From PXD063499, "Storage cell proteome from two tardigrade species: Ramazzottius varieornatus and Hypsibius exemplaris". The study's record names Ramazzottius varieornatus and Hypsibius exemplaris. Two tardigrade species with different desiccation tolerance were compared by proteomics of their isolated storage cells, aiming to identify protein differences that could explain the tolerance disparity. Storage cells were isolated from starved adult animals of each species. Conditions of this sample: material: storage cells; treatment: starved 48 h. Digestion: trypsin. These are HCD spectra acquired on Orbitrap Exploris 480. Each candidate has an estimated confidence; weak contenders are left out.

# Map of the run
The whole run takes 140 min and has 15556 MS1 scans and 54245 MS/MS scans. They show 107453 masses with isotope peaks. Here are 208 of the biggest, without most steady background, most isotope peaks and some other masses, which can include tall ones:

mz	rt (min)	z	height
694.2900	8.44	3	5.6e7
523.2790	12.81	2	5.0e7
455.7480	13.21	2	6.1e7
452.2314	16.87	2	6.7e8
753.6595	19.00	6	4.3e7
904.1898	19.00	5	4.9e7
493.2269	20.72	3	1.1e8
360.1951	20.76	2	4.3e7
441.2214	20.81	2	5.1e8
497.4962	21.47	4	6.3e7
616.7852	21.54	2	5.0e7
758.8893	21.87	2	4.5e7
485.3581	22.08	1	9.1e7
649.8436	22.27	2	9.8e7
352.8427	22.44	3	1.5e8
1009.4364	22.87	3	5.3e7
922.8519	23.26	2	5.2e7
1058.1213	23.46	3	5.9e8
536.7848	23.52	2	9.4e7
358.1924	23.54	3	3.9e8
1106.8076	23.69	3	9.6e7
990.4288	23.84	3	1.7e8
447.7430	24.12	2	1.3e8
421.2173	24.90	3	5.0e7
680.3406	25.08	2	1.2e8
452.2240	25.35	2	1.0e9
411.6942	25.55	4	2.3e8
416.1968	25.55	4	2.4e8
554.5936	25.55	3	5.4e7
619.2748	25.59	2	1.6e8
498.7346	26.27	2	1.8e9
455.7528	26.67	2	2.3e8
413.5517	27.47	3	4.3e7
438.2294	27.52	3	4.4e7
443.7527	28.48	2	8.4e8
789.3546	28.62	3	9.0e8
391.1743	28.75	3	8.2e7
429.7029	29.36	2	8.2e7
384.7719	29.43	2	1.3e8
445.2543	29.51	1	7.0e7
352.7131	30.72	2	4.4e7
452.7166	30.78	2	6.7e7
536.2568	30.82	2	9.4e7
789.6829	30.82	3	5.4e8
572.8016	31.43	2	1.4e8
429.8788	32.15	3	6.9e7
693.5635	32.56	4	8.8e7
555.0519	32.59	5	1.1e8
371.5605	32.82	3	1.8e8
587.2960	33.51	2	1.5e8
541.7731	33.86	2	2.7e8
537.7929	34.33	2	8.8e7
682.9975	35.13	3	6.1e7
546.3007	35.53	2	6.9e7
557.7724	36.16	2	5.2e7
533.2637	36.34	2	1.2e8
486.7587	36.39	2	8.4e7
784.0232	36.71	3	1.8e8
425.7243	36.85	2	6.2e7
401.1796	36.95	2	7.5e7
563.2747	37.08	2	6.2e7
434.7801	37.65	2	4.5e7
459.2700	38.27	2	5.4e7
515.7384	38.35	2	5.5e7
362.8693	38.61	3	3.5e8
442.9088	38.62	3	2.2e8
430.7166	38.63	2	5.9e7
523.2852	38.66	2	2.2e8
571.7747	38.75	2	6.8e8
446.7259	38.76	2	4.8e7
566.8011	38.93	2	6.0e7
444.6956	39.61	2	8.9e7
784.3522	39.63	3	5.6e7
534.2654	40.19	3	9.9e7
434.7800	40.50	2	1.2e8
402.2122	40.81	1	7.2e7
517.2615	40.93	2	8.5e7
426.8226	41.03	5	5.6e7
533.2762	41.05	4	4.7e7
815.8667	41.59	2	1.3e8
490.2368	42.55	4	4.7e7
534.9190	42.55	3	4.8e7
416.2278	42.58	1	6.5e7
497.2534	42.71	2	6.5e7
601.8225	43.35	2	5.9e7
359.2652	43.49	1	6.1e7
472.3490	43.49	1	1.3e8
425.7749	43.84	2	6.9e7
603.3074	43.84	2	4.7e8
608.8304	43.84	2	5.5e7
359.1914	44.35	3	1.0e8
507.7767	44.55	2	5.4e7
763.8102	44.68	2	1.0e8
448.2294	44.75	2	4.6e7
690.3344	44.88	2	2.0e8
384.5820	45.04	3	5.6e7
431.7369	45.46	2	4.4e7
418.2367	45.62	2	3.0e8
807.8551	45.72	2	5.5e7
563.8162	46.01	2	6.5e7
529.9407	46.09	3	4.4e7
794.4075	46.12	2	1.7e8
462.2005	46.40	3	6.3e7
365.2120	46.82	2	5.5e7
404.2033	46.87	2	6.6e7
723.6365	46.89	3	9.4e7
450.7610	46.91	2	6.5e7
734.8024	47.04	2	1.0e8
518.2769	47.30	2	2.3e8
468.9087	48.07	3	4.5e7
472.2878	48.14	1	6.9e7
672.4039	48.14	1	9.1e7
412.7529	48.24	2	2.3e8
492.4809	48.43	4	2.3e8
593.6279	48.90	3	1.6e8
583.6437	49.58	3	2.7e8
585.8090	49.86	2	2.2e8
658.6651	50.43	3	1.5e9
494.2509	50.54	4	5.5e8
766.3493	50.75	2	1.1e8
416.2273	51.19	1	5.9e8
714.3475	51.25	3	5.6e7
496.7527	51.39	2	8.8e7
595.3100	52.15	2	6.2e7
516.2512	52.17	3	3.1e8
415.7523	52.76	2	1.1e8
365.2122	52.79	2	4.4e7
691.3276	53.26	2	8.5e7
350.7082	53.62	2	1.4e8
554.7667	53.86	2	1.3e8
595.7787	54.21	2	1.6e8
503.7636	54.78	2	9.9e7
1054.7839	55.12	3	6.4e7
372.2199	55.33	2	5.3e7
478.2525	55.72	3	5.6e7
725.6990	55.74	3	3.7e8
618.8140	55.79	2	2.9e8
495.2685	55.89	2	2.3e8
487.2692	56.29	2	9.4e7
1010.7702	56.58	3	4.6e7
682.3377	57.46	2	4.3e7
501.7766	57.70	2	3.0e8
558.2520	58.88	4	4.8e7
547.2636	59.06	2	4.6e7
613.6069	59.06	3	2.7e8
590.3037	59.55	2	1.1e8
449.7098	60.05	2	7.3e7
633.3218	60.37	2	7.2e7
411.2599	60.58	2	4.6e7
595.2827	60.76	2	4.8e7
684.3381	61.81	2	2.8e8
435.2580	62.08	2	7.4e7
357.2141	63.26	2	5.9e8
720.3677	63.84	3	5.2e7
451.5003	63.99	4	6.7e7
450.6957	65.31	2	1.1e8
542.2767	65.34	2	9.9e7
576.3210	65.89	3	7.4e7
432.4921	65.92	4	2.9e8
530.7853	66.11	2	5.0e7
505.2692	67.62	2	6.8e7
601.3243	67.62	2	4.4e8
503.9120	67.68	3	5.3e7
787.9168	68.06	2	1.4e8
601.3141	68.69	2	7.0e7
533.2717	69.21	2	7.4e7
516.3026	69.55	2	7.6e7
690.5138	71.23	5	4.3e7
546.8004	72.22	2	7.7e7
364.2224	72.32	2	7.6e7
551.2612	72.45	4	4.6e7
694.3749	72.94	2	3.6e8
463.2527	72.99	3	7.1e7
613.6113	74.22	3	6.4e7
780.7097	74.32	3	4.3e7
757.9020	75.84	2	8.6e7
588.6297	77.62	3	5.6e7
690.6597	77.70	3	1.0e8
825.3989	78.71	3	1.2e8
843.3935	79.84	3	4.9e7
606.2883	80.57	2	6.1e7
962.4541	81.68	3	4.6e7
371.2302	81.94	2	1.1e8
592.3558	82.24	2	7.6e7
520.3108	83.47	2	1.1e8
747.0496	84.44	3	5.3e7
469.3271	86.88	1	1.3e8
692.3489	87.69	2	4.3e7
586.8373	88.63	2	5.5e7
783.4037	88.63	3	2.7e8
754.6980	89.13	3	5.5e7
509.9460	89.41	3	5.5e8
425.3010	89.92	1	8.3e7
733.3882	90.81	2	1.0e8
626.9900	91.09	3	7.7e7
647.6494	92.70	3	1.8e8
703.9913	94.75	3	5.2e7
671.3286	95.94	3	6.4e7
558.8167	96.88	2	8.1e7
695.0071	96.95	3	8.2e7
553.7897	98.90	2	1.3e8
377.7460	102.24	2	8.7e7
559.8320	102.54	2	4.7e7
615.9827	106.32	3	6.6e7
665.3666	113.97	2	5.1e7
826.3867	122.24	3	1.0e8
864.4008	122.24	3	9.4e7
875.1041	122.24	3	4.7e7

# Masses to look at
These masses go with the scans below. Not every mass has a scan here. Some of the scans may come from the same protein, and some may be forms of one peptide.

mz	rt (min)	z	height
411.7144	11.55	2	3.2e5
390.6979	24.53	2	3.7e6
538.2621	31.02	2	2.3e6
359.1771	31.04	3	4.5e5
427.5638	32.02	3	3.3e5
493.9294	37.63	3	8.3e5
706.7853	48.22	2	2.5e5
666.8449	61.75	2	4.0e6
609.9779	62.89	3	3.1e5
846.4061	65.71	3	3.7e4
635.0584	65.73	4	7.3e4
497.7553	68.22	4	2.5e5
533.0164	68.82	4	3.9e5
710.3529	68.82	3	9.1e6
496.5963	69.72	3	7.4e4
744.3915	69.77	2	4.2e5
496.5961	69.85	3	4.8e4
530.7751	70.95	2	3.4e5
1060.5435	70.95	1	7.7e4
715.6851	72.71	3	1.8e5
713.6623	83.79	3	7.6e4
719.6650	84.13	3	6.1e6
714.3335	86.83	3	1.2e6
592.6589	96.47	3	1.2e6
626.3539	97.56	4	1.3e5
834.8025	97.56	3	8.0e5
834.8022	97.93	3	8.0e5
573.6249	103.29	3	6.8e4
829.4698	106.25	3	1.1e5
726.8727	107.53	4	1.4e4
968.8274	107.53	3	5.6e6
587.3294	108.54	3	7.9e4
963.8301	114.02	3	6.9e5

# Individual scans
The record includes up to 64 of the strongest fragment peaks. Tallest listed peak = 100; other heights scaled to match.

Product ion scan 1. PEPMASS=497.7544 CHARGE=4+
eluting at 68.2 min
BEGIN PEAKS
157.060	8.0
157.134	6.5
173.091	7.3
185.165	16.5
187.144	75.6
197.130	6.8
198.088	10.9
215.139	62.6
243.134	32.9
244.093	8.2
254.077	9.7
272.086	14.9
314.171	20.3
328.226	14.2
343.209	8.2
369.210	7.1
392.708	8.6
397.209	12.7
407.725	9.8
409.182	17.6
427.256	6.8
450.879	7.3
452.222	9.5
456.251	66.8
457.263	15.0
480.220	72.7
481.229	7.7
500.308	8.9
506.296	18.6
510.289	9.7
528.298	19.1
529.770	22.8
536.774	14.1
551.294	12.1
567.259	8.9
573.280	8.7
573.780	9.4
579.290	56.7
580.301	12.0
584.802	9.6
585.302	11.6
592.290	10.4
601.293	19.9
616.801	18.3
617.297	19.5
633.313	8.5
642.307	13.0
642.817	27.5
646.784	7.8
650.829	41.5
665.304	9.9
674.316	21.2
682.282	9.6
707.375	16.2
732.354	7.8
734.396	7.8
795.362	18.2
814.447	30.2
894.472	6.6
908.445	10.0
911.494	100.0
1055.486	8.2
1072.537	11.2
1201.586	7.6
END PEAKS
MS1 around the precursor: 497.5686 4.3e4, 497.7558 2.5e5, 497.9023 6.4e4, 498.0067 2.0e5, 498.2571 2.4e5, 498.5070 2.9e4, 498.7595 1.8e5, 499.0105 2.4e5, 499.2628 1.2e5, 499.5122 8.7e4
Match: TLLEALDSSM[+15.9949]PPSRPTEK
Estimated confidence: firm, 99%
Other possibilities: nothing close
Fragment annotation: a2+ 187.144; b2-H2O+ 197.130; b2+ 215.139; internal LE 243.134; internal LEA 314.171; b3+ 328.226; y7++ 407.725; internal LLEA 427.256; y8++ 456.251; b4+ 457.263; a5+ 500.308; b5-H2O+ 510.289; b5+ 528.298; y9++ 529.770; y10++ 573.280; y10++ 13C 573.780; y11-CH4SO++ 584.802; y11-CH4SO++ 13C 585.302; y11++ 616.801; y11++ 13C 617.297; y12-H2O++ 665.304; y12++ 674.316; y7+ 814.447; y8-NH3+ 894.472; y8+ 911.494

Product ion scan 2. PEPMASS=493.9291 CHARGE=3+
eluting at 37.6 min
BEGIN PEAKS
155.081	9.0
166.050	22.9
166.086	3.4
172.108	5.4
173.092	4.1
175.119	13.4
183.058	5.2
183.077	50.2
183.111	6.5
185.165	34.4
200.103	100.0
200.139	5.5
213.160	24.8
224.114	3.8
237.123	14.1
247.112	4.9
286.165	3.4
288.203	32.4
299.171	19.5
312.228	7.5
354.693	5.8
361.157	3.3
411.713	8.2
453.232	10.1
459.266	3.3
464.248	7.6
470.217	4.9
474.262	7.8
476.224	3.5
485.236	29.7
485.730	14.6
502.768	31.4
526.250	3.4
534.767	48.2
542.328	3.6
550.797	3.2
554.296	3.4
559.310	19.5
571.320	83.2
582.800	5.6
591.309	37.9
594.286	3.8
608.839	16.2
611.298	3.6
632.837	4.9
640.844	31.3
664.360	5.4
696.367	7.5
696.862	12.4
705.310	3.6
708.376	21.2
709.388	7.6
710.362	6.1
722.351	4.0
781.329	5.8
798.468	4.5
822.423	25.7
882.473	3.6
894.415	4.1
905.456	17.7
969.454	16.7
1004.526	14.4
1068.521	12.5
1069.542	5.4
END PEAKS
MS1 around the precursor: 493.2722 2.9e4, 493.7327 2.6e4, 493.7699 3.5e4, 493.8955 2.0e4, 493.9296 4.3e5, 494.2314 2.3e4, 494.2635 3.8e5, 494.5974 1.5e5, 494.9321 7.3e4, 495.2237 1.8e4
Match: AQVIVM[+15.9949]NHPGEIR
Estimated confidence: firm, 99%
Other possibilities: nothing close
Fragment annotation: internal PG 155.081; a2+ 172.108; y1+ 175.119; b2-NH3+ 183.077; internal VI-CO 185.165; b2+ 200.103; internal VI 213.160; internal VM[+15.9949] 247.112; y5++ 286.165; y2+ 288.203; b3+ 299.171; internal VIV 312.228; y6++ 354.693; internal VM[+15.9949]N 361.157; y7++ 411.713; y8-CH4SO++ 453.232; internal VIVM[+15.9949] 459.266; y4+ 474.262; y8-H2O++ 476.224; y8++ 485.236; y9-CH4SO++ 502.768; y9-NH3++ 526.250; y9++ 534.767; y5-NH3+ 554.296; y10-CH4SO++ 559.310; y5+ 571.320; y10-NH3++ 582.800; y10++ 591.309; y11++ 640.844; y6+ 708.376; y7+ 822.423; y8-CH4SO+ 905.456; y8+ 969.454; y9-CH4SO+ 1004.526; y9+ 1068.521

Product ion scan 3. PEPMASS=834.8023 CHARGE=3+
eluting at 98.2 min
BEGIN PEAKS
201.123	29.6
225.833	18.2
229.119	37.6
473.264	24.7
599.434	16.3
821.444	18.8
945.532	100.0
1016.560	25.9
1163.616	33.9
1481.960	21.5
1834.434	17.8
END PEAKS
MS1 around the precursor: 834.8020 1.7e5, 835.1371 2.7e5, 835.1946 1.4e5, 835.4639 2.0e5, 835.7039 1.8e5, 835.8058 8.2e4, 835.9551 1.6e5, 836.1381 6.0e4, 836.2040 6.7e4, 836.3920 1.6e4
Match: VETGVIKPGM[+15.9949]LVVFAPTGLTTEVK
Estimated confidence: tentative, 60%
Other possibilities: nothing close
Fragment annotation: a2+ 201.123; b2+ 229.119; y9++ 473.264; y9+ 945.532; y10+ 1016.560; y11+ 1163.616

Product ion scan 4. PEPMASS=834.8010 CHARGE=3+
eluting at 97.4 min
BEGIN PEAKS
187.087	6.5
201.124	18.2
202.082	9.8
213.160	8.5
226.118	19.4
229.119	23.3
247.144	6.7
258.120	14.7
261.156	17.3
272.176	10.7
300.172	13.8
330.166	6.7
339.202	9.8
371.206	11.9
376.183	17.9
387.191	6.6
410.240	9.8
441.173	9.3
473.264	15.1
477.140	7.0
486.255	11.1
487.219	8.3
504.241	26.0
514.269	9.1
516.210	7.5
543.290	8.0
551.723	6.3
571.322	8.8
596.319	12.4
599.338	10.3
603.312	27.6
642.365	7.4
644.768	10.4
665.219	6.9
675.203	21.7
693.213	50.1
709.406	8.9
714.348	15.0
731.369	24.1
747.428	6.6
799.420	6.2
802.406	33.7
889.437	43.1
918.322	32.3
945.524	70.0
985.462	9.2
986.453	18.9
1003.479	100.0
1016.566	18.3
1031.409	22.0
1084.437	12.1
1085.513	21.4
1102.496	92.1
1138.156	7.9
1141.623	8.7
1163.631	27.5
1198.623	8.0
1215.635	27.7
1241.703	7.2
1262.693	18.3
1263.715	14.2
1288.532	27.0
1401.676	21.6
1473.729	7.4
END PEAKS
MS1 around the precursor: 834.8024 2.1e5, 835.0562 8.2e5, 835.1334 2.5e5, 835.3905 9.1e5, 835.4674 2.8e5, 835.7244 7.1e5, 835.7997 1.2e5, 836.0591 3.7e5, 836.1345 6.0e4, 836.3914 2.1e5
Match: VETGVIKPGM[+15.9949]LVVFAPTGLTTEVK
Estimated confidence: good, 90%
Other possibilities: nothing close
Fragment annotation: a2+ 201.124; b2+ 229.119; b3+ 330.166; b4+ 387.191; y9++ 473.264; b5+ 486.255; internal PGM[+15.9949]LV 514.269; b11++ 571.322; b6+ 599.338; y7+ 747.428; y9+ 945.524; y10+ 1016.566; b11+ 1141.623; y11+ 1163.631; y12+ 1262.693

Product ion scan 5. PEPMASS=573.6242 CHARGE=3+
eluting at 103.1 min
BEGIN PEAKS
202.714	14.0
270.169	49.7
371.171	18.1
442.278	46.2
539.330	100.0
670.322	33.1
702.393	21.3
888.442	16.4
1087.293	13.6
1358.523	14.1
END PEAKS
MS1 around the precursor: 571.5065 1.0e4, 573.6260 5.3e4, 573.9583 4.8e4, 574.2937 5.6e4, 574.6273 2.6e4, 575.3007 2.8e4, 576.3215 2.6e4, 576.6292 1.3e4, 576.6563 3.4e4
Match: PLC[+57.0215]VEAFAEYPPLGR
Estimated confidence: good, 90%
Other possibilities: nothing close
Fragment annotation: y5++ 270.169; b3+ 371.171; y4+ 442.278; y5+ 539.330; b6+ 670.322; y6+ 702.393

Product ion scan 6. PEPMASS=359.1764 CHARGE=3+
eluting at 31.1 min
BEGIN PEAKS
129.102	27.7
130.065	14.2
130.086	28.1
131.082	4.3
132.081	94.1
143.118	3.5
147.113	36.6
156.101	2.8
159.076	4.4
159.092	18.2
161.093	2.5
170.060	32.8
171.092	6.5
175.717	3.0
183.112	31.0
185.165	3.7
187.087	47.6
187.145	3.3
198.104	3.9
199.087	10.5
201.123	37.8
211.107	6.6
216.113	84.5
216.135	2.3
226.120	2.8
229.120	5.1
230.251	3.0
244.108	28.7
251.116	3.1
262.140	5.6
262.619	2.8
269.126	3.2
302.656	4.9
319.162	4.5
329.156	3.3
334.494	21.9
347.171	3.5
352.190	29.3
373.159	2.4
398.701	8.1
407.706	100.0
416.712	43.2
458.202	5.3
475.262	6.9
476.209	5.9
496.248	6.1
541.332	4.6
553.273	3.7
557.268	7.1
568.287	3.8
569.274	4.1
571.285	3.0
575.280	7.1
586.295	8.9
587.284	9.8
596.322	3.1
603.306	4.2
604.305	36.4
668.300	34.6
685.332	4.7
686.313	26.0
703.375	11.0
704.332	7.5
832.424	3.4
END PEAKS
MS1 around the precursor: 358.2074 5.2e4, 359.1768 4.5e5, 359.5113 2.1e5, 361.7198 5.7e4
Match: GWEVERGDK
Estimated confidence: firm, 99%
Other possibilities: nothing close
Fragment annotation: y1-H2O+ 129.102; y1-NH3+ 130.086; y1+ 147.113; Imm-W 159.092; internal EV-CO 201.123; internal EV-H2O 211.107; a2+ 216.113; internal EV 229.120; b2+ 244.108; y2+ 262.140; y5++ 302.656; y3+ 319.162; internal RGD 329.156; y6++ 352.190; y7-H2O++ 407.706; y7++ 416.712; internal ERGD 458.202; y4+ 475.262; y5-H2O+ 586.295; y5-NH3+ 587.284; y5+ 604.305; y6+ 703.375; y7+ 832.424

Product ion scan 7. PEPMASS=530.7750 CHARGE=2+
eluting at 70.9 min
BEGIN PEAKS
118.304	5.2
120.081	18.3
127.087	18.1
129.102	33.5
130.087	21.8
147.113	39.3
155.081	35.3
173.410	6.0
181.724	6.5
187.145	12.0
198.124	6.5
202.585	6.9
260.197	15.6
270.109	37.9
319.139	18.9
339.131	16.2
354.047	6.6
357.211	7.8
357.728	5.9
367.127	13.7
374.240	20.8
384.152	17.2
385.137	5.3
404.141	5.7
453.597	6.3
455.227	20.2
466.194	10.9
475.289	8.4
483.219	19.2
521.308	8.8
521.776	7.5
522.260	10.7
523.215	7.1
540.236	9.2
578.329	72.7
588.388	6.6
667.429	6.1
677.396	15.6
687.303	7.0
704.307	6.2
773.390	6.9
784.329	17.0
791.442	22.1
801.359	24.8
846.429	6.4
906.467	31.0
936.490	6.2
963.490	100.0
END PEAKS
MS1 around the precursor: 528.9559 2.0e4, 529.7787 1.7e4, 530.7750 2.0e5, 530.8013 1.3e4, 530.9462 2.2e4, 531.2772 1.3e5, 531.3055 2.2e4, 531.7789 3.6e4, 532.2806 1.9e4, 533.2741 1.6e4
Match: PGDNVGFNIK
Estimated confidence: firm, 99%
Other possibilities: nothing close
Fragment annotation: Imm-F 120.081; a2+ 127.087; y1-H2O+ 129.102; y1-NH3+ 130.087; y1+ 147.113; b2+ 155.081; y2+ 260.197; b3+ 270.109; internal GFN 319.139; y3-NH3+ 357.211; b4-NH3+ 367.127; y3+ 374.240; b4+ 384.152; a5+ 455.227; b5-NH3+ 466.194; b5+ 483.219; y4+ 521.308; p-NH3++ 522.260; b6-NH3+ 523.215; b6+ 540.236; y5+ 578.329; y6+ 677.396; b7+ 687.303; b8-NH3+ 784.329; y7+ 791.442; b8+ 801.359; y8+ 906.467; y9+ 963.490

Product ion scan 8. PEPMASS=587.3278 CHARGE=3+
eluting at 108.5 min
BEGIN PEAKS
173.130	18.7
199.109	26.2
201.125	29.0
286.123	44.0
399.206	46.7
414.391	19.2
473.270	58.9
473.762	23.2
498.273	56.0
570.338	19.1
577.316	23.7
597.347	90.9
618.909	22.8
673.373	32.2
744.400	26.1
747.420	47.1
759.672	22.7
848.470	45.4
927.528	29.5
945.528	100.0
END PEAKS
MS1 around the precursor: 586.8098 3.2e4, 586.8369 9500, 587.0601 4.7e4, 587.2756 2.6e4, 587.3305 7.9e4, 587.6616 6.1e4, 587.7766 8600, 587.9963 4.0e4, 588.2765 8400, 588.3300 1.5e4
Relative to scan 4, this peptide measures about 742.42 Da lighter. The peaks in common include that scan's y7+, y9+ and y9++. Moved by the same mass: scan 4's b11+ to 399.206 (b4+ here).
Match: PGMLVVFAPTGLTTEVK
Estimated confidence: firm, 99%
Other possibilities: nothing close
Fragment annotation: internal PT 199.109; b3+ 286.123; b4+ 399.206; y9++ 473.270; b5+ 498.273; y5+ 577.316; b6+ 597.347; y6-NH3+ 673.373; b7+ 744.400; y7+ 747.420; y8+ 848.470; y9-H2O+ 927.528; y9+ 945.528

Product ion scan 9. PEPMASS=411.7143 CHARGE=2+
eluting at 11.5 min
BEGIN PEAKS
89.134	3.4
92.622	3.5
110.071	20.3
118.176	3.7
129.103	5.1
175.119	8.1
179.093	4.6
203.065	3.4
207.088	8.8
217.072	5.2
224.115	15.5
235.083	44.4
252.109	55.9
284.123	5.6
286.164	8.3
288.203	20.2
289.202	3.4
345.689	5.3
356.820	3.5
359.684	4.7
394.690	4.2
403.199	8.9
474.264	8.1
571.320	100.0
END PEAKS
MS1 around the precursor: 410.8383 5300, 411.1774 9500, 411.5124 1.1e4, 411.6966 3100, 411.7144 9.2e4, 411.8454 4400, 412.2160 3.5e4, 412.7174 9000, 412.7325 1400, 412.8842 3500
Against scan 2, this peptide measures about 657.35 Da lighter. The peaks in common include scan 2's y1+, y2+, y4+, y5+ and y5++.
Match: NHPGEIR
Estimated confidence: good, 95%
Other possibilities: nothing close
Fragment annotation: Imm-H 110.071; y1+ 175.119; a2+ 224.115; b2-NH3+ 235.083; b2+ 252.109; internal PGE 284.123; y5++ 286.164; y2+ 288.203; y6-H2O++ 345.689; p-NH3++ 403.199; y4+ 474.264; y5+ 571.320

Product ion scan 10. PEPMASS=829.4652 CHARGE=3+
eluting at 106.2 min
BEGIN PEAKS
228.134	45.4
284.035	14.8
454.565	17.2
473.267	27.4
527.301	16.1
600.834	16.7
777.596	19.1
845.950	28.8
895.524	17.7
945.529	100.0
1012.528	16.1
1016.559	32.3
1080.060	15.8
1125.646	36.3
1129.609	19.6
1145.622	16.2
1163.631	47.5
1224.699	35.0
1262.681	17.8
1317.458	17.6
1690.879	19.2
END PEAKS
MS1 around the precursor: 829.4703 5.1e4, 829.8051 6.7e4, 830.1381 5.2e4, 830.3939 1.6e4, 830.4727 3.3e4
Against scan 4, this peptide measures about 16.01 Da lighter. The peaks in common include that scan's y9+, y9++, y10+, y11+ and y12+.
Match: VETGVIKPGMLVVFAPTGLTTEVK
Estimated confidence: tentative, 60%
Other possibilities: nothing close
Fragment annotation: y9++ 473.267; y9+ 945.529; y10+ 1016.559; b11+ 1125.646; y11-H2O+ 1145.622; y11+ 1163.631; b12+ 1224.699; y12+ 1262.681

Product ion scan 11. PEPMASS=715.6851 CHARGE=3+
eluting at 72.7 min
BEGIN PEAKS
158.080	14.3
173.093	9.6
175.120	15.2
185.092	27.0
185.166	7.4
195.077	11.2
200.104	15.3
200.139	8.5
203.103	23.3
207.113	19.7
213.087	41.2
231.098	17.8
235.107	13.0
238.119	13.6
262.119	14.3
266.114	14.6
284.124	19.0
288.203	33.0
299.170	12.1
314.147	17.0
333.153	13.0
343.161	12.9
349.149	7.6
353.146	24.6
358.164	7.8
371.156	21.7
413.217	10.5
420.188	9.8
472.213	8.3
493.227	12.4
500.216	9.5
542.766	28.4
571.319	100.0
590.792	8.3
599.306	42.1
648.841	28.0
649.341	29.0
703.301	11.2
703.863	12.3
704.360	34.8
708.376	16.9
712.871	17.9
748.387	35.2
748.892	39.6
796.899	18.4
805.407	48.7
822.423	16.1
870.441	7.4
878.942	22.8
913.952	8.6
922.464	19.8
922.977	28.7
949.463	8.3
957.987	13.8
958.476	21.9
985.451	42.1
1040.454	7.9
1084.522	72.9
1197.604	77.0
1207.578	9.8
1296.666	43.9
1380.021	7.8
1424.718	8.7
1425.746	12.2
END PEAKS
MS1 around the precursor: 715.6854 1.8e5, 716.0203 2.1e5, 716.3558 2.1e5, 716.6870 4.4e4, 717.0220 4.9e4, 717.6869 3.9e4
Compared with scan 9, this peptide measures about 1322.62 Da heavier. Recurring here: that scan's y1+, y2+ and y5+.
Match: ETASFNAQVIVM[+31.9898]NHPGEIR
Estimated confidence: good, 90%
Other possibilities: nothing close
Fragment annotation: internal TA 173.093; y1+ 175.120; internal AQ 200.104; a2+ 203.103; internal SF-CO 207.113; b2-H2O+ 213.087; b2+ 231.098; internal SF 235.107; internal FN 262.119; b3-H2O+ 284.124; y2+ 288.203; internal AQV 299.170; internal NAQ 314.147; internal SFN 349.149; b4-H2O+ 371.156; internal NAQV 413.217; internal ASFN 420.188; y8++ 493.227; y9++ 542.766; y5+ 571.319; y10-NH3++ 590.792; y10++ 599.306; y11++ 648.841; y11++ 13C 649.341; b7-H2O+ 703.301; y12-H2O++ 703.863; y12-NH3++ 704.360; y6+ 708.376; y12++ 712.871; y13++ 748.387; y13++ 13C 748.892; y14-NH3++ 796.899; y14++ 805.407; y7+ 822.423; y15-NH3++ 870.441; y15++ 878.942; y16-NH3++ 913.952; y16++ 922.464; y17-NH3++ 949.463; y17++ 957.987; y8+ 985.451; y9+ 1084.522; y10+ 1197.604; y11+ 1296.666; y12+ 1424.718

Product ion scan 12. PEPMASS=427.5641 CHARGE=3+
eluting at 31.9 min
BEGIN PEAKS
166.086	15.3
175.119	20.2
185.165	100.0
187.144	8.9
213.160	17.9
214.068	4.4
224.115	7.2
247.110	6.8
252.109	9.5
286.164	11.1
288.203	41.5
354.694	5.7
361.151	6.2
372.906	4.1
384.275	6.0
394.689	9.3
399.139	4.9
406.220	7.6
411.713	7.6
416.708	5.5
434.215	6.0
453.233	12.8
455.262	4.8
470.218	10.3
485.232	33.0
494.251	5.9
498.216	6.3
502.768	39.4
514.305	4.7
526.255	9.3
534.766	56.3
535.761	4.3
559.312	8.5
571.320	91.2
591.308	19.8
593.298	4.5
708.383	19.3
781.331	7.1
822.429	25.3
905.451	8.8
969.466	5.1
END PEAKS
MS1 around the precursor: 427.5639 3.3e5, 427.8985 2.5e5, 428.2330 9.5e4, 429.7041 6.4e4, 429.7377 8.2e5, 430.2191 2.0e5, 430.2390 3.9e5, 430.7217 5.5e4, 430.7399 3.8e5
Relative to scan 2, this peptide measures about 199.10 Da lighter. Shared peaks include scan 2's y6+, y6++, y7+, y7++, y8+, y8++, y9++ and y10++.
Match: VIVM[+15.9949]NHPGEIR
Estimated confidence: firm, 99%
Other possibilities: nothing close
Fragment annotation: y1+ 175.119; a2+ 185.165; b2+ 213.160; internal NH-CO 224.115; internal VM[+15.9949] 247.110; internal NH 252.109; y5++ 286.164; y2+ 288.203; y6++ 354.694; y7++ 411.713; y8-CH4SO++ 453.233; y8++ 485.232; internal VM[+15.9949]NH 498.216; y9-CH4SO++ 502.768; y9-NH3++ 526.255; y9++ 534.766; y10-CH4SO++ 559.312; y5+ 571.320; y10++ 591.308; y6+ 708.383; y7+ 822.429; y8+ 969.466

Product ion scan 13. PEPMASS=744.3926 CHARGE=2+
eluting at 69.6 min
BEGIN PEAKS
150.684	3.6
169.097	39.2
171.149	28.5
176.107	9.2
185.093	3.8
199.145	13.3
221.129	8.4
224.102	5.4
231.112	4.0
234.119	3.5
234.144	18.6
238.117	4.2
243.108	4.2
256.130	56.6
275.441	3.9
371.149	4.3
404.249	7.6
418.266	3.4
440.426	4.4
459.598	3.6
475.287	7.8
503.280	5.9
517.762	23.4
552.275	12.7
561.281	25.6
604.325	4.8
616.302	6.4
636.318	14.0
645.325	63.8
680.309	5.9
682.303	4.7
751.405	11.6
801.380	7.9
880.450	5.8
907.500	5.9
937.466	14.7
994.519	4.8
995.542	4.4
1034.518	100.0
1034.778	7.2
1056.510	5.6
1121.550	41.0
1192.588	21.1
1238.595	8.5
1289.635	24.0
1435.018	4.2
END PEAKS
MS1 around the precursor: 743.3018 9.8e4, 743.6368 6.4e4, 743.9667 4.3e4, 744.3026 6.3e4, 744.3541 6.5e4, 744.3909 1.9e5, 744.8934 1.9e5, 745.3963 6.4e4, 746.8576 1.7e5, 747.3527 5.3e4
Match: VVPASPGEFEAGISK
Estimated confidence: firm, 99%
Other possibilities: nothing close
Fragment annotation: internal PA 169.097; a2+ 171.149; internal SP 185.093; b2+ 199.145; y2+ 234.144; internal PAS-H2O 238.117; internal PAS 256.130; y4+ 404.249; y5+ 475.287; y10++ 517.762; y11-H2O++ 552.275; y11++ 561.281; y6+ 604.325; y13-H2O++ 636.318; y13++ 645.325; y7+ 751.405; y8+ 880.450; y9+ 937.466; y10+ 1034.518; y11+ 1121.550; y12+ 1192.588; y13+ 1289.635

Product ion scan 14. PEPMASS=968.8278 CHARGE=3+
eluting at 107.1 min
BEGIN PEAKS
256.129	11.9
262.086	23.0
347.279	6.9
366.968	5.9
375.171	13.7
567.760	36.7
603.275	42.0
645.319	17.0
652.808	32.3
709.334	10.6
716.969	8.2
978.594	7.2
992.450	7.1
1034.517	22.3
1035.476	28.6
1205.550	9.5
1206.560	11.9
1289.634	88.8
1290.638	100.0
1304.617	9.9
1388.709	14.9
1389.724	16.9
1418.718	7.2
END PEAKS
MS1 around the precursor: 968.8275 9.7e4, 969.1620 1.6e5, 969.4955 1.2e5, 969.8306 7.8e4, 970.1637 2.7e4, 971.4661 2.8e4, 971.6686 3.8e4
Relative to scan 13, the neutral mass is about 1416.69 Da heavier. Recurring here: that scan's y10+, y13+ and y13++.
Match: NM[+15.9949]ITGTSQADVAVLVVPASPGEFEAGISK
Estimated confidence: good, 90%
Other possibilities: nothing close
Fragment annotation: internal PAS 256.129; b2+ 262.086; b3+ 375.171; y13++ 645.319; y10+ 1034.517; b12+ 1205.550; b12+ 13C 1206.560; y13+ 1289.634; y13+ 13C 1290.638; b13+ 1304.617; y14+ 1388.709; y14+ 13C 1389.724

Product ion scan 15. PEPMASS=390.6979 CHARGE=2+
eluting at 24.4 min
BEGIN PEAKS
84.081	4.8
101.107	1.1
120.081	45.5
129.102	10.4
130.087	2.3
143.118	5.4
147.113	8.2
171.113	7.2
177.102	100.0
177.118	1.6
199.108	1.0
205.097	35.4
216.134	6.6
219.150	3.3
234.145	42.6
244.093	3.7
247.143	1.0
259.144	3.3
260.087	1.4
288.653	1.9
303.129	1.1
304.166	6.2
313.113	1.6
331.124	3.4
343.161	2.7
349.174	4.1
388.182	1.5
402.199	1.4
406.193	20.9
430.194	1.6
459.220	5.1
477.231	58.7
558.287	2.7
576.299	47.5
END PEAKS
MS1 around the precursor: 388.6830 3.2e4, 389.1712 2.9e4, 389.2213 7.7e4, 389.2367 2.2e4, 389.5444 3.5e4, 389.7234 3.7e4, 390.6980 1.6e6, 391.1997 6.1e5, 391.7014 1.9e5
Match: GFVAGDSK
Estimated confidence: firm, 99%
Other possibilities: nothing close
Fragment annotation: Imm-K-NH3 84.081; Imm-K 101.107; Imm-F 120.081; y1-H2O+ 129.102; y1-NH3+ 130.087; internal VA-CO 143.118; y1+ 147.113; internal VA 171.113; a2+ 177.102; b2+ 205.097; y2-H2O+ 216.134; internal FV-CO 219.150; y2+ 234.145; internal AGD 244.093; internal FV 247.143; internal GDS 260.087; y6++ 288.653; b3+ 304.166; internal AGDS 331.124; internal VAGD 343.161; y3+ 349.174; y4-H2O+ 388.182; y4+ 406.193; y5-H2O+ 459.220; y5+ 477.231; y6-H2O+ 558.287; y6+ 576.299

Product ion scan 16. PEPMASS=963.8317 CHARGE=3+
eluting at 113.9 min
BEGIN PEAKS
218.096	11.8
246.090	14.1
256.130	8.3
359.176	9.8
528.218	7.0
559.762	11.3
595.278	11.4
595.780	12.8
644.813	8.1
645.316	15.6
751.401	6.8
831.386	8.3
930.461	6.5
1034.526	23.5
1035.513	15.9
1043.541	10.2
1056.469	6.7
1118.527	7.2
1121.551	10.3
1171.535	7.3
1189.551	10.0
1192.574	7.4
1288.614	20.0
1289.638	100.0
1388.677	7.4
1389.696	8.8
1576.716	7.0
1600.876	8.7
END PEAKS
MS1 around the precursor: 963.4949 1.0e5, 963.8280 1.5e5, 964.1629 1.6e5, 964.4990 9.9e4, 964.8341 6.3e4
Match: NMITGTSQADVAVLVVPASPGEFEAGISK selected as M+1
Estimated confidence: good, 90%
Other possibilities: nothing close
Fragment annotation: a2+ 218.096; b2+ 246.090; internal PAS 256.130; b3+ 359.176; y13++ 645.316; y7+ 751.401; y10+ 1034.526; b11+ 1118.527; y11+ 1121.551; b12-H2O+ 1171.535; b12+ 1189.551; y12+ 1192.574; b13+ 1288.614; y13+ 1289.638; y16+ 1600.876

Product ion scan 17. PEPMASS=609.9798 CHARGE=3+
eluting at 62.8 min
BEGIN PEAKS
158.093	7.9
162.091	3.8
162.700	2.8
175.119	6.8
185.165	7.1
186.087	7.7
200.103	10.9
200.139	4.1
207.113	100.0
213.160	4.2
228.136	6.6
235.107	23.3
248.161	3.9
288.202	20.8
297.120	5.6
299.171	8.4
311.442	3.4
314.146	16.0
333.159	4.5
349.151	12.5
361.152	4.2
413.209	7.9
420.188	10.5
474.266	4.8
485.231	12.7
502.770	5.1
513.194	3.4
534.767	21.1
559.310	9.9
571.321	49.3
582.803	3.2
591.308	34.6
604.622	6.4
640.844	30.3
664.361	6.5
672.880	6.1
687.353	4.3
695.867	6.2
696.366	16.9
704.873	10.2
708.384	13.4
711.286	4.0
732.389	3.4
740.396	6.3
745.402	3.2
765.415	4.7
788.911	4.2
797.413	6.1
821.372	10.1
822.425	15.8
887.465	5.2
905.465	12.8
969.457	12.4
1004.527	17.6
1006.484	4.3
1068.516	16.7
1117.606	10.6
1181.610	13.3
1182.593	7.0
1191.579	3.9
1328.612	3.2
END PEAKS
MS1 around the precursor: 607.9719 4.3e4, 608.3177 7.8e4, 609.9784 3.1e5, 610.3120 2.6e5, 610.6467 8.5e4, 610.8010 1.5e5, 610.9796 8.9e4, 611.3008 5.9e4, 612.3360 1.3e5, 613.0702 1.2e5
Against scan 2, this peptide measures about 348.15 Da heavier. The peaks in common include scan 2's y6+, y7+, y8+, y8++, y9+, y9++, y10++ and y11++.
Match: SFNAQVIVM[+15.9949]NHPGEIR
Estimated confidence: firm, 99%
Other possibilities: nothing close
Fragment annotation: y1-NH3+ 158.093; y1+ 175.119; internal VI-CO 185.165; internal NA 186.087; internal AQ 200.103; internal QV-CO 200.139; a2+ 207.113; internal VI 213.160; internal QV 228.136; b2+ 235.107; y2+ 288.202; internal AQV 299.171; internal NAQ 314.146; internal FNA 333.159; b3+ 349.151; internal VM[+15.9949]N 361.152; b4+ 420.188; y4+ 474.266; y8++ 485.231; y9-CH4SO++ 502.770; y9++ 534.767; y10-CH4SO++ 559.310; y5+ 571.321; y10-NH3++ 582.803; y10++ 591.308; y11++ 640.844; y12-H2O++ 695.867; y12-NH3++ 696.366; y12++ 704.873; y6+ 708.384; y13++ 740.396; y14-CH4SO++ 765.415; y14++ 797.413; y7+ 822.425; y8-CH4SO+ 905.465; y8+ 969.457; y9-CH4SO+ 1004.527; y9+ 1068.516; y10-CH4SO+ 1117.606; y10+ 1181.610

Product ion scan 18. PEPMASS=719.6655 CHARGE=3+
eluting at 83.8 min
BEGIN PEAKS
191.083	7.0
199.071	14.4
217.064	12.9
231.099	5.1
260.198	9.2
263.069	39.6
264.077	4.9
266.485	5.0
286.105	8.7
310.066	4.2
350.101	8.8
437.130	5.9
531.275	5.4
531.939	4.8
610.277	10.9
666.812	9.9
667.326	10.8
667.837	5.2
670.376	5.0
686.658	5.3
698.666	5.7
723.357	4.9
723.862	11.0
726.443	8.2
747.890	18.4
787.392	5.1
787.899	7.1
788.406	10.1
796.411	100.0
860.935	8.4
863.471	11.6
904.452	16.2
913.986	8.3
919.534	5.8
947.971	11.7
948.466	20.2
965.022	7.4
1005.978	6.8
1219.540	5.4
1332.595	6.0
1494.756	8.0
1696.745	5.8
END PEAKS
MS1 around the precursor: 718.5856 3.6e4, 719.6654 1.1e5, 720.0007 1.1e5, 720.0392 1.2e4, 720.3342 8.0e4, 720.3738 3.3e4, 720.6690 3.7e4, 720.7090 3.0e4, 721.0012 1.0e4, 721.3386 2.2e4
Match: M[+15.9949]DSSEPPFSEDRFNEIIK
Estimated confidence: good, 90%
Other possibilities: nothing close
Fragment annotation: b2-CH4SO+ 199.071; y2+ 260.198; b2+ 263.069; b3-CH4SO+ 286.105; b3+ 350.101; b4+ 437.130; y12++ 747.890; y13-H2O++ 787.392; y13-NH3++ 787.899; y13-NH3++ 13C 788.406; y13++ 796.411; y14++ 860.935; y15++ 904.452; y7+ 919.534; y16++ 947.971; y16++ 13C 948.466; y12+ 1494.756

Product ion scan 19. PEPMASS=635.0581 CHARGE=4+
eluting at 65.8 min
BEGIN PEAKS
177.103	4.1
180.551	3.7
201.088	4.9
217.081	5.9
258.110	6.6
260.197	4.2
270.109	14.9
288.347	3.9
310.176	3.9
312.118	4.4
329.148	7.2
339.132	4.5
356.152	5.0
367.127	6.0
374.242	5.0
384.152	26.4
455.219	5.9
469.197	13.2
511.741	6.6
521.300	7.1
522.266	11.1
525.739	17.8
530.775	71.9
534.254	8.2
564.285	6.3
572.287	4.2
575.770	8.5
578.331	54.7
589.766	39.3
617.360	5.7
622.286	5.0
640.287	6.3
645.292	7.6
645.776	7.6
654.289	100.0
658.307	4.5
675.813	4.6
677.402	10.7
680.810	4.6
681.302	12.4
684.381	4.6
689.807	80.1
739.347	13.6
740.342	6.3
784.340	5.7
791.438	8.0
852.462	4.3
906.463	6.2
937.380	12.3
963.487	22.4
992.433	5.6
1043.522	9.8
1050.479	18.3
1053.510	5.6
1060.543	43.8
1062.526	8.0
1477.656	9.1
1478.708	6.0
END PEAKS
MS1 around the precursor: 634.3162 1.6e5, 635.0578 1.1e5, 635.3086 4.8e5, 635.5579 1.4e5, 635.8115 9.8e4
Relative to scan 7, the neutral mass is about 1476.67 Da heavier. Shared peaks include scan 7's y2+, y3+, y4+, y5+, y6+, y7+, y8+ and y9+.
Match: SVEM[+15.9949]HHEALQEAVPGDNVGFNIK
Estimated confidence: firm, 99%
Other possibilities: nothing close
Fragment annotation: internal EA 201.088; internal QE 258.110; y2+ 260.197; internal PGD 270.109; internal QEA 329.148; y3+ 374.242; internal PGDN 384.152; b8++ 469.197; y4+ 521.300; y10-NH3++ 522.266; b9++ 525.739; y10++ 530.775; y5+ 578.331; b10++ 589.766; b11-H2O++ 645.292; b11-NH3++ 645.776; b11++ 654.289; y6+ 677.402; b12-H2O++ 680.810; b12-NH3++ 681.302; b12++ 689.807; b13++ 739.347; y7+ 791.438; y8+ 906.463; b8+ 937.380; y9+ 963.487; y10-NH3+ 1043.522; b9+ 1050.479; y10+ 1060.543; b13+ 1477.656

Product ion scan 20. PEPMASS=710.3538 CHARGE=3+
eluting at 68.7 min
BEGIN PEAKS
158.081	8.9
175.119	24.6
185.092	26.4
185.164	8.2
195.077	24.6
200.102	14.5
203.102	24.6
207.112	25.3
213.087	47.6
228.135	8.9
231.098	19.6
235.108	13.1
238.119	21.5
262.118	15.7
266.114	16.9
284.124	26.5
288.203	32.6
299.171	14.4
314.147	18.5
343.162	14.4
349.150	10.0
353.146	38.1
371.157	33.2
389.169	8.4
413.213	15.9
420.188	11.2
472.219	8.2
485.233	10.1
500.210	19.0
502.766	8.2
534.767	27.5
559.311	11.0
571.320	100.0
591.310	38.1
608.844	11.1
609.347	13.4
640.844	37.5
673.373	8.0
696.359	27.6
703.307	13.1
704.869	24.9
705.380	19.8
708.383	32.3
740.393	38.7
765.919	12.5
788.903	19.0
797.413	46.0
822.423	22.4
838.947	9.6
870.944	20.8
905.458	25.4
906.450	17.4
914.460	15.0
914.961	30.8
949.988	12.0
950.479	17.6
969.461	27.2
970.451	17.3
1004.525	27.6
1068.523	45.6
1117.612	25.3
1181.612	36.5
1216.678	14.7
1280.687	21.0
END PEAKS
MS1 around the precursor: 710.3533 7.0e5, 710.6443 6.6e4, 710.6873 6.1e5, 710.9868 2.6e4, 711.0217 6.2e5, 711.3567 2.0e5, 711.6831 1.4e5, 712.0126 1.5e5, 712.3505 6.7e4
Against scan 17, the neutral mass is about 301.12 Da heavier. The peaks in common include scan 17's y9+, y9++, y10+, y10++, y11++, y12++, y13++ and y14++.
Match: ETASFNAQVIVM[+15.9949]NHPGEIR
Estimated confidence: firm, 99%
Other possibilities: nothing close
Fragment annotation: y1+ 175.119; internal AQ 200.102; a2+ 203.102; internal SF-CO 207.112; b2-H2O+ 213.087; internal QV 228.135; b2+ 231.098; internal SF 235.108; internal FN 262.118; b3-H2O+ 284.124; y2+ 288.203; internal AQV 299.171; internal NAQ 314.147; internal SFN 349.150; b4-H2O+ 371.157; b4+ 389.169; internal NAQV 413.213; internal ASFN 420.188; y8++ 485.233; y9-CH4SO++ 502.766; y9++ 534.767; y10-CH4SO++ 559.311; y5+ 571.320; y10++ 591.310; y11-CH4SO++ 608.844; y11-CH4SO++ 13C 609.347; y11++ 640.844; y12-NH3++ 696.359; b7-H2O+ 703.307; y12++ 704.869; y6+ 708.383; y13++ 740.393; y14-NH3++ 788.903; y14++ 797.413; y7+ 822.423; y15-CH4SO++ 838.947; y15++ 870.944; y16-H2O++ 905.458; y16++ 914.460; y16++ 13C 914.961; y17++ 949.988; y8+ 969.461; y9-CH4SO+ 1004.525; y9+ 1068.523; y10-CH4SO+ 1117.612; y10+ 1181.612; y11-CH4SO+ 1216.678; y11+ 1280.687

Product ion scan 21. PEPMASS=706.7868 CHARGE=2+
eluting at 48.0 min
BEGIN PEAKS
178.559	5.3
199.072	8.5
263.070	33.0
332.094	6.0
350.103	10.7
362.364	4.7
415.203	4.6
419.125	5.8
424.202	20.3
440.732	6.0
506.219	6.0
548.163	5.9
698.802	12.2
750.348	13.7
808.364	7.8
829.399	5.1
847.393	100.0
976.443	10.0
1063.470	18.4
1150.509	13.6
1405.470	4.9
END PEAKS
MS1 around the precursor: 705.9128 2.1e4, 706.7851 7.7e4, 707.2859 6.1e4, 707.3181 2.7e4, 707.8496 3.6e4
Relative to scan 18, this peptide measures about 744.42 Da lighter. Shared peaks include scan 18's b2+ and b3+. Shifted by that mass, divided by the ion's charge: scan 18's y12+ to 750.348 (y6+ here), y13++ to 424.202 (y7++ here).
Match: M[+15.9949]DSSEPPFSEDR
Estimated confidence: firm, 99%
Other possibilities: nothing close
Fragment annotation: b2-CH4SO+ 199.072; b2+ 263.070; b3-H2O+ 332.094; b3+ 350.103; y7-H2O++ 415.203; b4-H2O+ 419.125; y7++ 424.202; y4+ 506.219; b5-H2O+ 548.163; y6+ 750.348; y7-H2O+ 829.399; y7+ 847.393; y8+ 976.443; y9+ 1063.470; y10+ 1150.509

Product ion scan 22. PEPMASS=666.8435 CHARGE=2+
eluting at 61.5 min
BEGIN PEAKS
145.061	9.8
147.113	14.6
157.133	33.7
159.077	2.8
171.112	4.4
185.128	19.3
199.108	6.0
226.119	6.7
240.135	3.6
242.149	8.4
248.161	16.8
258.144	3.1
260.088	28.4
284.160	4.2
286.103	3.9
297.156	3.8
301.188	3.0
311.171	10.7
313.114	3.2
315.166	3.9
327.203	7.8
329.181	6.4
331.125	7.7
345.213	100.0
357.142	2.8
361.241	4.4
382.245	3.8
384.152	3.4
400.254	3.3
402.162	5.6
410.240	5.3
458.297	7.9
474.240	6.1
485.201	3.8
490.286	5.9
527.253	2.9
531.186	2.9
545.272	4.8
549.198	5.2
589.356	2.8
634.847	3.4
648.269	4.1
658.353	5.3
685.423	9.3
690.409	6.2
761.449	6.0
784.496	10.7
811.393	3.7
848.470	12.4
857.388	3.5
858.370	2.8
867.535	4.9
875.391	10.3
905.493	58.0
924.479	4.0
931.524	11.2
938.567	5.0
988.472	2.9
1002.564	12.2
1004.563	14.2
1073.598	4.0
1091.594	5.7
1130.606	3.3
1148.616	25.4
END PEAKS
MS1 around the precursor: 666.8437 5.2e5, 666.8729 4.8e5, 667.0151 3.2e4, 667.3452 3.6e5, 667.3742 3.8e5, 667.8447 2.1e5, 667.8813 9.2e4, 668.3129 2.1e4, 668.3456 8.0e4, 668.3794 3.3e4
Match: SGDAAM[+15.9949]VNLIPTK
Estimated confidence: firm, 99%
Other possibilities: nothing close
Fragment annotation: b2+ 145.061; y1+ 147.113; internal PT-CO 171.112; internal PT 199.108; y2+ 248.161; b3+ 260.088; b4-H2O+ 313.114; y3-H2O+ 327.203; b4+ 331.125; y3+ 345.213; b5-H2O+ 384.152; b5+ 402.162; y4+ 458.297; internal M[+15.9949]VNL 474.240; b6-CH4SO+ 485.201; b6-H2O+ 531.186; b6+ 549.198; p-CH4SO++ 634.847; b7+ 648.269; y6+ 685.423; y7+ 784.496; b9-CH4SO+ 811.393; b9-H2O+ 857.388; b9-NH3+ 858.370; y8-CH4SO+ 867.535; b9+ 875.391; b10-CH4SO+ 924.479; y8+ 931.524; y9-CH4SO+ 938.567; b10+ 988.472; y9+ 1002.564; y10+ 1073.598

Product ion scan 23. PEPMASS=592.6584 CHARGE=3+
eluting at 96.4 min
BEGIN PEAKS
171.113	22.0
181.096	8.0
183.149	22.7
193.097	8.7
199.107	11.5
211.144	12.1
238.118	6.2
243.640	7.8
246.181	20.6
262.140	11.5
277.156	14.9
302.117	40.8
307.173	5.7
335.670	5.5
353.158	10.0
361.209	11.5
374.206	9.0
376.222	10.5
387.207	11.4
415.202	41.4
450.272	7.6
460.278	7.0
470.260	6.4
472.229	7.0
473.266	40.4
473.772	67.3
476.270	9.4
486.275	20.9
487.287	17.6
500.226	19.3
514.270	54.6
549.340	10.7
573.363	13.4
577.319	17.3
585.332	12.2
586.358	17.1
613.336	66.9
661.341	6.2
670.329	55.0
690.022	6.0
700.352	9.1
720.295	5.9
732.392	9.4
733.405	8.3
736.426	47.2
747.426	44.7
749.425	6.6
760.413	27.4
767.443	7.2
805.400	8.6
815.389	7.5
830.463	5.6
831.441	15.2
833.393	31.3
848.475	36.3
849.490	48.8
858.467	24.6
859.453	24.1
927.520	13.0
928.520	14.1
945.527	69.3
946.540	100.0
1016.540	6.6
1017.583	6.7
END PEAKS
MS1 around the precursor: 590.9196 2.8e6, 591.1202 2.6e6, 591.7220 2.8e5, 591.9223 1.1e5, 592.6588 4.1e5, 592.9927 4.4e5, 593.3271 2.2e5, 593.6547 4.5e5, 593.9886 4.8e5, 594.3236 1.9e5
Against scan 8, the neutral mass is about 15.99 Da heavier. Shared peaks include that scan's y5+, y7+, y8+, y9+ and y9++. Moved by the same mass: scan 8's b3+ to 302.117, b4+ to 415.202, b5+ to 514.270, b6+ to 613.336.
Match: PGM[+15.9949]LVVFAPTGLTTEVK
Estimated confidence: tentative, 55%
Other possibilities: P[+15.9949]GMLVVFAPTGLTTEVK (tentative, 45%)
Fragment annotation (best match): b3-CH4SO+ 238.118; y2+ 246.181; b3+ 302.117; a4+ 387.207; b4+ 415.202; b5-CH4SO+ 450.272; internal PTGLT 470.260; y9++ 473.266; y4+ 476.270; a5+ 486.275; b5+ 514.270; b6-CH4SO+ 549.340; y5+ 577.319; b6+ 613.336; y7+ 747.426; b7+ 760.413; b8-CH4SO+ 767.443; y8-H2O+ 830.463; b8+ 831.441; y8+ 848.475; y9-H2O+ 927.520; y9-H2O+ 13C 928.520; y9+ 945.527

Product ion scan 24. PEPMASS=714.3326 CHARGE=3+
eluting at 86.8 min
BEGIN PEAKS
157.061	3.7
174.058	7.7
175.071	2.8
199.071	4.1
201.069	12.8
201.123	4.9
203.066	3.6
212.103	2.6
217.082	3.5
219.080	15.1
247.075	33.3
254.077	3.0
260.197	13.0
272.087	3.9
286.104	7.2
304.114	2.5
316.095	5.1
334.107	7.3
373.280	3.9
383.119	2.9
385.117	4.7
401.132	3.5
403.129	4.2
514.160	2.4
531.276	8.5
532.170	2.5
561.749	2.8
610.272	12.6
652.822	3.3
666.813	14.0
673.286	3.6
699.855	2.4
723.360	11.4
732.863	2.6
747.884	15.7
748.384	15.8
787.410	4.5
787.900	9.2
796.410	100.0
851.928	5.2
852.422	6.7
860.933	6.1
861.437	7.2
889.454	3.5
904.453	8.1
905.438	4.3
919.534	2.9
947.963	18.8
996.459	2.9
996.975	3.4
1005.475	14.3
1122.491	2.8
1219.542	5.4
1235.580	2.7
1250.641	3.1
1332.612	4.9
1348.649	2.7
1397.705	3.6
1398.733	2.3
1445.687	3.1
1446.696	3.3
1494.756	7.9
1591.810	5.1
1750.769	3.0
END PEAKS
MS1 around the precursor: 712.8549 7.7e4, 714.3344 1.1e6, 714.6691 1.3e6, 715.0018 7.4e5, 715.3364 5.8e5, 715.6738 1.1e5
Against scan 18, the neutral mass is about 16.00 Da lighter. The peaks in common include that scan's y2+, y7+, y12+, y12++, y13++, y14++, y15++ and y16++. Moved by the same mass: scan 18's b2+ to 247.075, b3+ to 334.107.
Match: MDSSEPPFSEDRFNEIIK
Estimated confidence: firm, 99%
Other possibilities: nothing close
Fragment annotation: internal SS-H2O 157.061; internal SS 175.071; internal SE-H2O 199.071; internal DS 203.066; internal SE 217.082; a2+ 219.080; b2+ 247.075; y2+ 260.197; internal SSE-H2O 286.104; internal SSE 304.114; b3-H2O+ 316.095; b3+ 334.107; y3+ 373.280; b4-H2O+ 403.129; b5-H2O+ 532.170; internal PPFSED 673.286; y12++ 747.884; y12++ 13C 748.384; y13-H2O++ 787.410; y13-NH3++ 787.900; y13++ 796.410; y14-H2O++ 851.928; y14-NH3++ 852.422; y14++ 860.933; y14++ 13C 861.437; y15++ 904.453; y7+ 919.534; y16++ 947.963; y17++ 1005.475; y10+ 1250.641; y11+ 1397.705; y12+ 1494.756; y13+ 1591.810

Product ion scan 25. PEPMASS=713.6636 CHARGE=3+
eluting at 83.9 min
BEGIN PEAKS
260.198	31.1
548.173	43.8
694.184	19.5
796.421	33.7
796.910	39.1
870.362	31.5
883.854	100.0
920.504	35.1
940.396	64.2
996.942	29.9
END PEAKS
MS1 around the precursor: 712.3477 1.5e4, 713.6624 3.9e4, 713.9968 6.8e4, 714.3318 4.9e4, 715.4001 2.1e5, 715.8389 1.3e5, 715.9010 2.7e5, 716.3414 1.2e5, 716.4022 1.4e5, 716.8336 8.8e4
Match: M[+15.9949]DSSE[-18.0106]PPFSEDRFNEIIK
Estimated confidence: speculative, 10%
Other possibilities: M[+15.9949]DS[-18.0106]SEPPFSEDRFNEIIK (speculative, 10%); M[+15.9949]DSS[-18.0106]EPPFSEDRFNEIIK (speculative, 10%); M[+15.9949]D[-18.0106]SSEPPFSEDRFNEIIK (speculative, 10%)
Fragment annotation (best match): y2+ 260.198; b5+ 548.173; y13++ 796.421; b15++ 883.854; b16++ 940.396; b17++ 996.942

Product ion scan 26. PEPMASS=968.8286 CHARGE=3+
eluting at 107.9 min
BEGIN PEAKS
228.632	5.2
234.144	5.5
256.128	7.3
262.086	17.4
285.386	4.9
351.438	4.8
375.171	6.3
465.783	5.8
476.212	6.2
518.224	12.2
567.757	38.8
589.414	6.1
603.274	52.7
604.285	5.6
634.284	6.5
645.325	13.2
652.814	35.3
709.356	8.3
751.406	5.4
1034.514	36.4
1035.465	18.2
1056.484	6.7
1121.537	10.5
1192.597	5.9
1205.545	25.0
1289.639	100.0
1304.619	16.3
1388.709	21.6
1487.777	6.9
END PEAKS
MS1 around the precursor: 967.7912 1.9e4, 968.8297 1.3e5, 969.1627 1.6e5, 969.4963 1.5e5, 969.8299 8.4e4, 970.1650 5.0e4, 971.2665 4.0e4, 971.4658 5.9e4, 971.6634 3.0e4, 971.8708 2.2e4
The same precursor as scan 14. The peaks in common include scan 14's b2+, b3+, b12+, b13+, y10+, y13+, y13++ and y14+.
Match: NM[+15.9949]ITGTSQADVAVLVVPASPGEFEAGISK
Estimated confidence: firm, 99%
Other possibilities: nothing close
Fragment annotation: y2+ 234.144; internal PAS 256.128; b2+ 262.086; b3+ 375.171; b4+ 476.212; b6+ 634.284; y13++ 645.325; y7+ 751.406; y10+ 1034.514; y11+ 1121.537; y12+ 1192.597; b12+ 1205.545; y13+ 1289.639; b13+ 1304.619; y14+ 1388.709; y15+ 1487.777

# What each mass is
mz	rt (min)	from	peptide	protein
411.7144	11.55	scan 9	NHPGEIR	Elongation factor 1-alpha (A0A1D1VJB8)
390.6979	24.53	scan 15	GFVAGDSK	Elongation factor 1-alpha (A0A1D1VJB8)
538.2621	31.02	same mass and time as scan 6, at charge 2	GWEVERGDK	Elongation factor 1-alpha (A0A1D1VJB8)
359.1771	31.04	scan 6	GWEVERGDK	Elongation factor 1-alpha (A0A1D1VJB8)
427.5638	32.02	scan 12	VIVM[+15.9949]NHPGEIR	Elongation factor 1-alpha (A0A1D1VJB8)
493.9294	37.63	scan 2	AQVIVM[+15.9949]NHPGEIR	Elongation factor 1-alpha (A0A1D1VJB8)
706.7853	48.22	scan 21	M[+15.9949]DSSEPPFSEDR	Elongation factor 1-alpha (A0A1D1VJB8)
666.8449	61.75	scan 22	SGDAAM[+15.9949]VNLIPTK	Elongation factor 1-alpha (A0A1D1VJB8)
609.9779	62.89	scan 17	SFNAQVIVM[+15.9949]NHPGEIR	Elongation factor 1-alpha (A0A1D1VJB8)
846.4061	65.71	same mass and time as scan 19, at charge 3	SVEM[+15.9949]HHEALQEAVPGDNVGFNIK	Elongation factor 1-alpha (A0A1D1VJB8)
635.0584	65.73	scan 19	SVEM[+15.9949]HHEALQEAVPGDNVGFNIK	Elongation factor 1-alpha (A0A1D1VJB8)
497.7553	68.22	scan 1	TLLEALDSSM[+15.9949]PPSRPTEK	Elongation factor 1-alpha (A0A1D1VJB8)
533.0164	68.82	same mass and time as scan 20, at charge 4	ETASFNAQVIVM[+15.9949]NHPGEIR	Elongation factor 1-alpha (A0A1D1VJB8)
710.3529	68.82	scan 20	ETASFNAQVIVM[+15.9949]NHPGEIR	Elongation factor 1-alpha (A0A1D1VJB8)
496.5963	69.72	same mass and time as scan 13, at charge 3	VVPASPGEFEAGISK	Elongation factor 1-alpha (A0A1D1VJB8)
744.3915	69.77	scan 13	VVPASPGEFEAGISK	Elongation factor 1-alpha (A0A1D1VJB8)
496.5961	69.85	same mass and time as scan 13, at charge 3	VVPASPGEFEAGISK	Elongation factor 1-alpha (A0A1D1VJB8)
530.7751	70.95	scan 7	PGDNVGFNIK	Elongation factor 1-alpha (A0A1D1VJB8)
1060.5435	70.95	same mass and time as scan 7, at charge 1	PGDNVGFNIK	Elongation factor 1-alpha (A0A1D1VJB8)
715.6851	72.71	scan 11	ETASFNAQVIVM[+31.9898]NHPGEIR	Elongation factor 1-alpha (A0A1D1VJB8)
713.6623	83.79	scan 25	M[+15.9949]DSSE[-18.0106]PPFSEDRFNEIIK (only a guess)	Elongation factor 1-alpha (A0A1D1VJB8), if the peptide is right
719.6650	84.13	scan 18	M[+15.9949]DSSEPPFSEDRFNEIIK	Elongation factor 1-alpha (A0A1D1VJB8)
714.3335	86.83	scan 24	MDSSEPPFSEDRFNEIIK	Elongation factor 1-alpha (A0A1D1VJB8)
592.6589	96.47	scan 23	PGM[+15.9949]LVVFAPTGLTTEVK (site uncertain)	Elongation factor 1-alpha (A0A1D1VJB8)
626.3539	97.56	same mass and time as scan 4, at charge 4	VETGVIKPGM[+15.9949]LVVFAPTGLTTEVK	Elongation factor 1-alpha (A0A1D1VJB8)
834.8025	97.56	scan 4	VETGVIKPGM[+15.9949]LVVFAPTGLTTEVK	Elongation factor 1-alpha (A0A1D1VJB8)
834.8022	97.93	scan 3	VETGVIKPGM[+15.9949]LVVFAPTGLTTEVK (uncertain)	Elongation factor 1-alpha (A0A1D1VJB8), if the peptide is right
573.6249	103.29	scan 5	PLC[+57.0215]VEAFAEYPPLGR	Elongation factor 1-alpha (A0A1D1VJB8)
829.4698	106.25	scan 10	VETGVIKPGMLVVFAPTGLTTEVK (uncertain)	Elongation factor 1-alpha (A0A1D1VJB8), if the peptide is right
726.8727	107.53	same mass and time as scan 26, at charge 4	NM[+15.9949]ITGTSQADVAVLVVPASPGEFEAGISK	Elongation factor 1-alpha (A0A1D1VJB8)
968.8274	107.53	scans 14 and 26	NM[+15.9949]ITGTSQADVAVLVVPASPGEFEAGISK	Elongation factor 1-alpha (A0A1D1VJB8)
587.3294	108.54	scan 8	PGMLVVFAPTGLTTEVK	Elongation factor 1-alpha (A0A1D1VJB8)
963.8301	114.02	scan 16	NMITGTSQADVAVLVVPASPGEFEAGISK selected as M+1	Elongation factor 1-alpha (A0A1D1VJB8)

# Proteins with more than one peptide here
- Scans 1, 2, 4, 5, 6, 7, 8, 9, 11, 12, 13, 14, 15, 16, 17, 18, 19, 20, 21, 22, 23, 24 and 26: 18 peptides of Elongation factor 1-alpha (RvY_12370-1, A0A1D1VJB8). These scans cover residues 101-129, 155-172, 213-221, 227-244, 267-313, 323-330, 336-354 and 396-423 of its 463 residues. Scans 3, 10 and 25 may belong here too.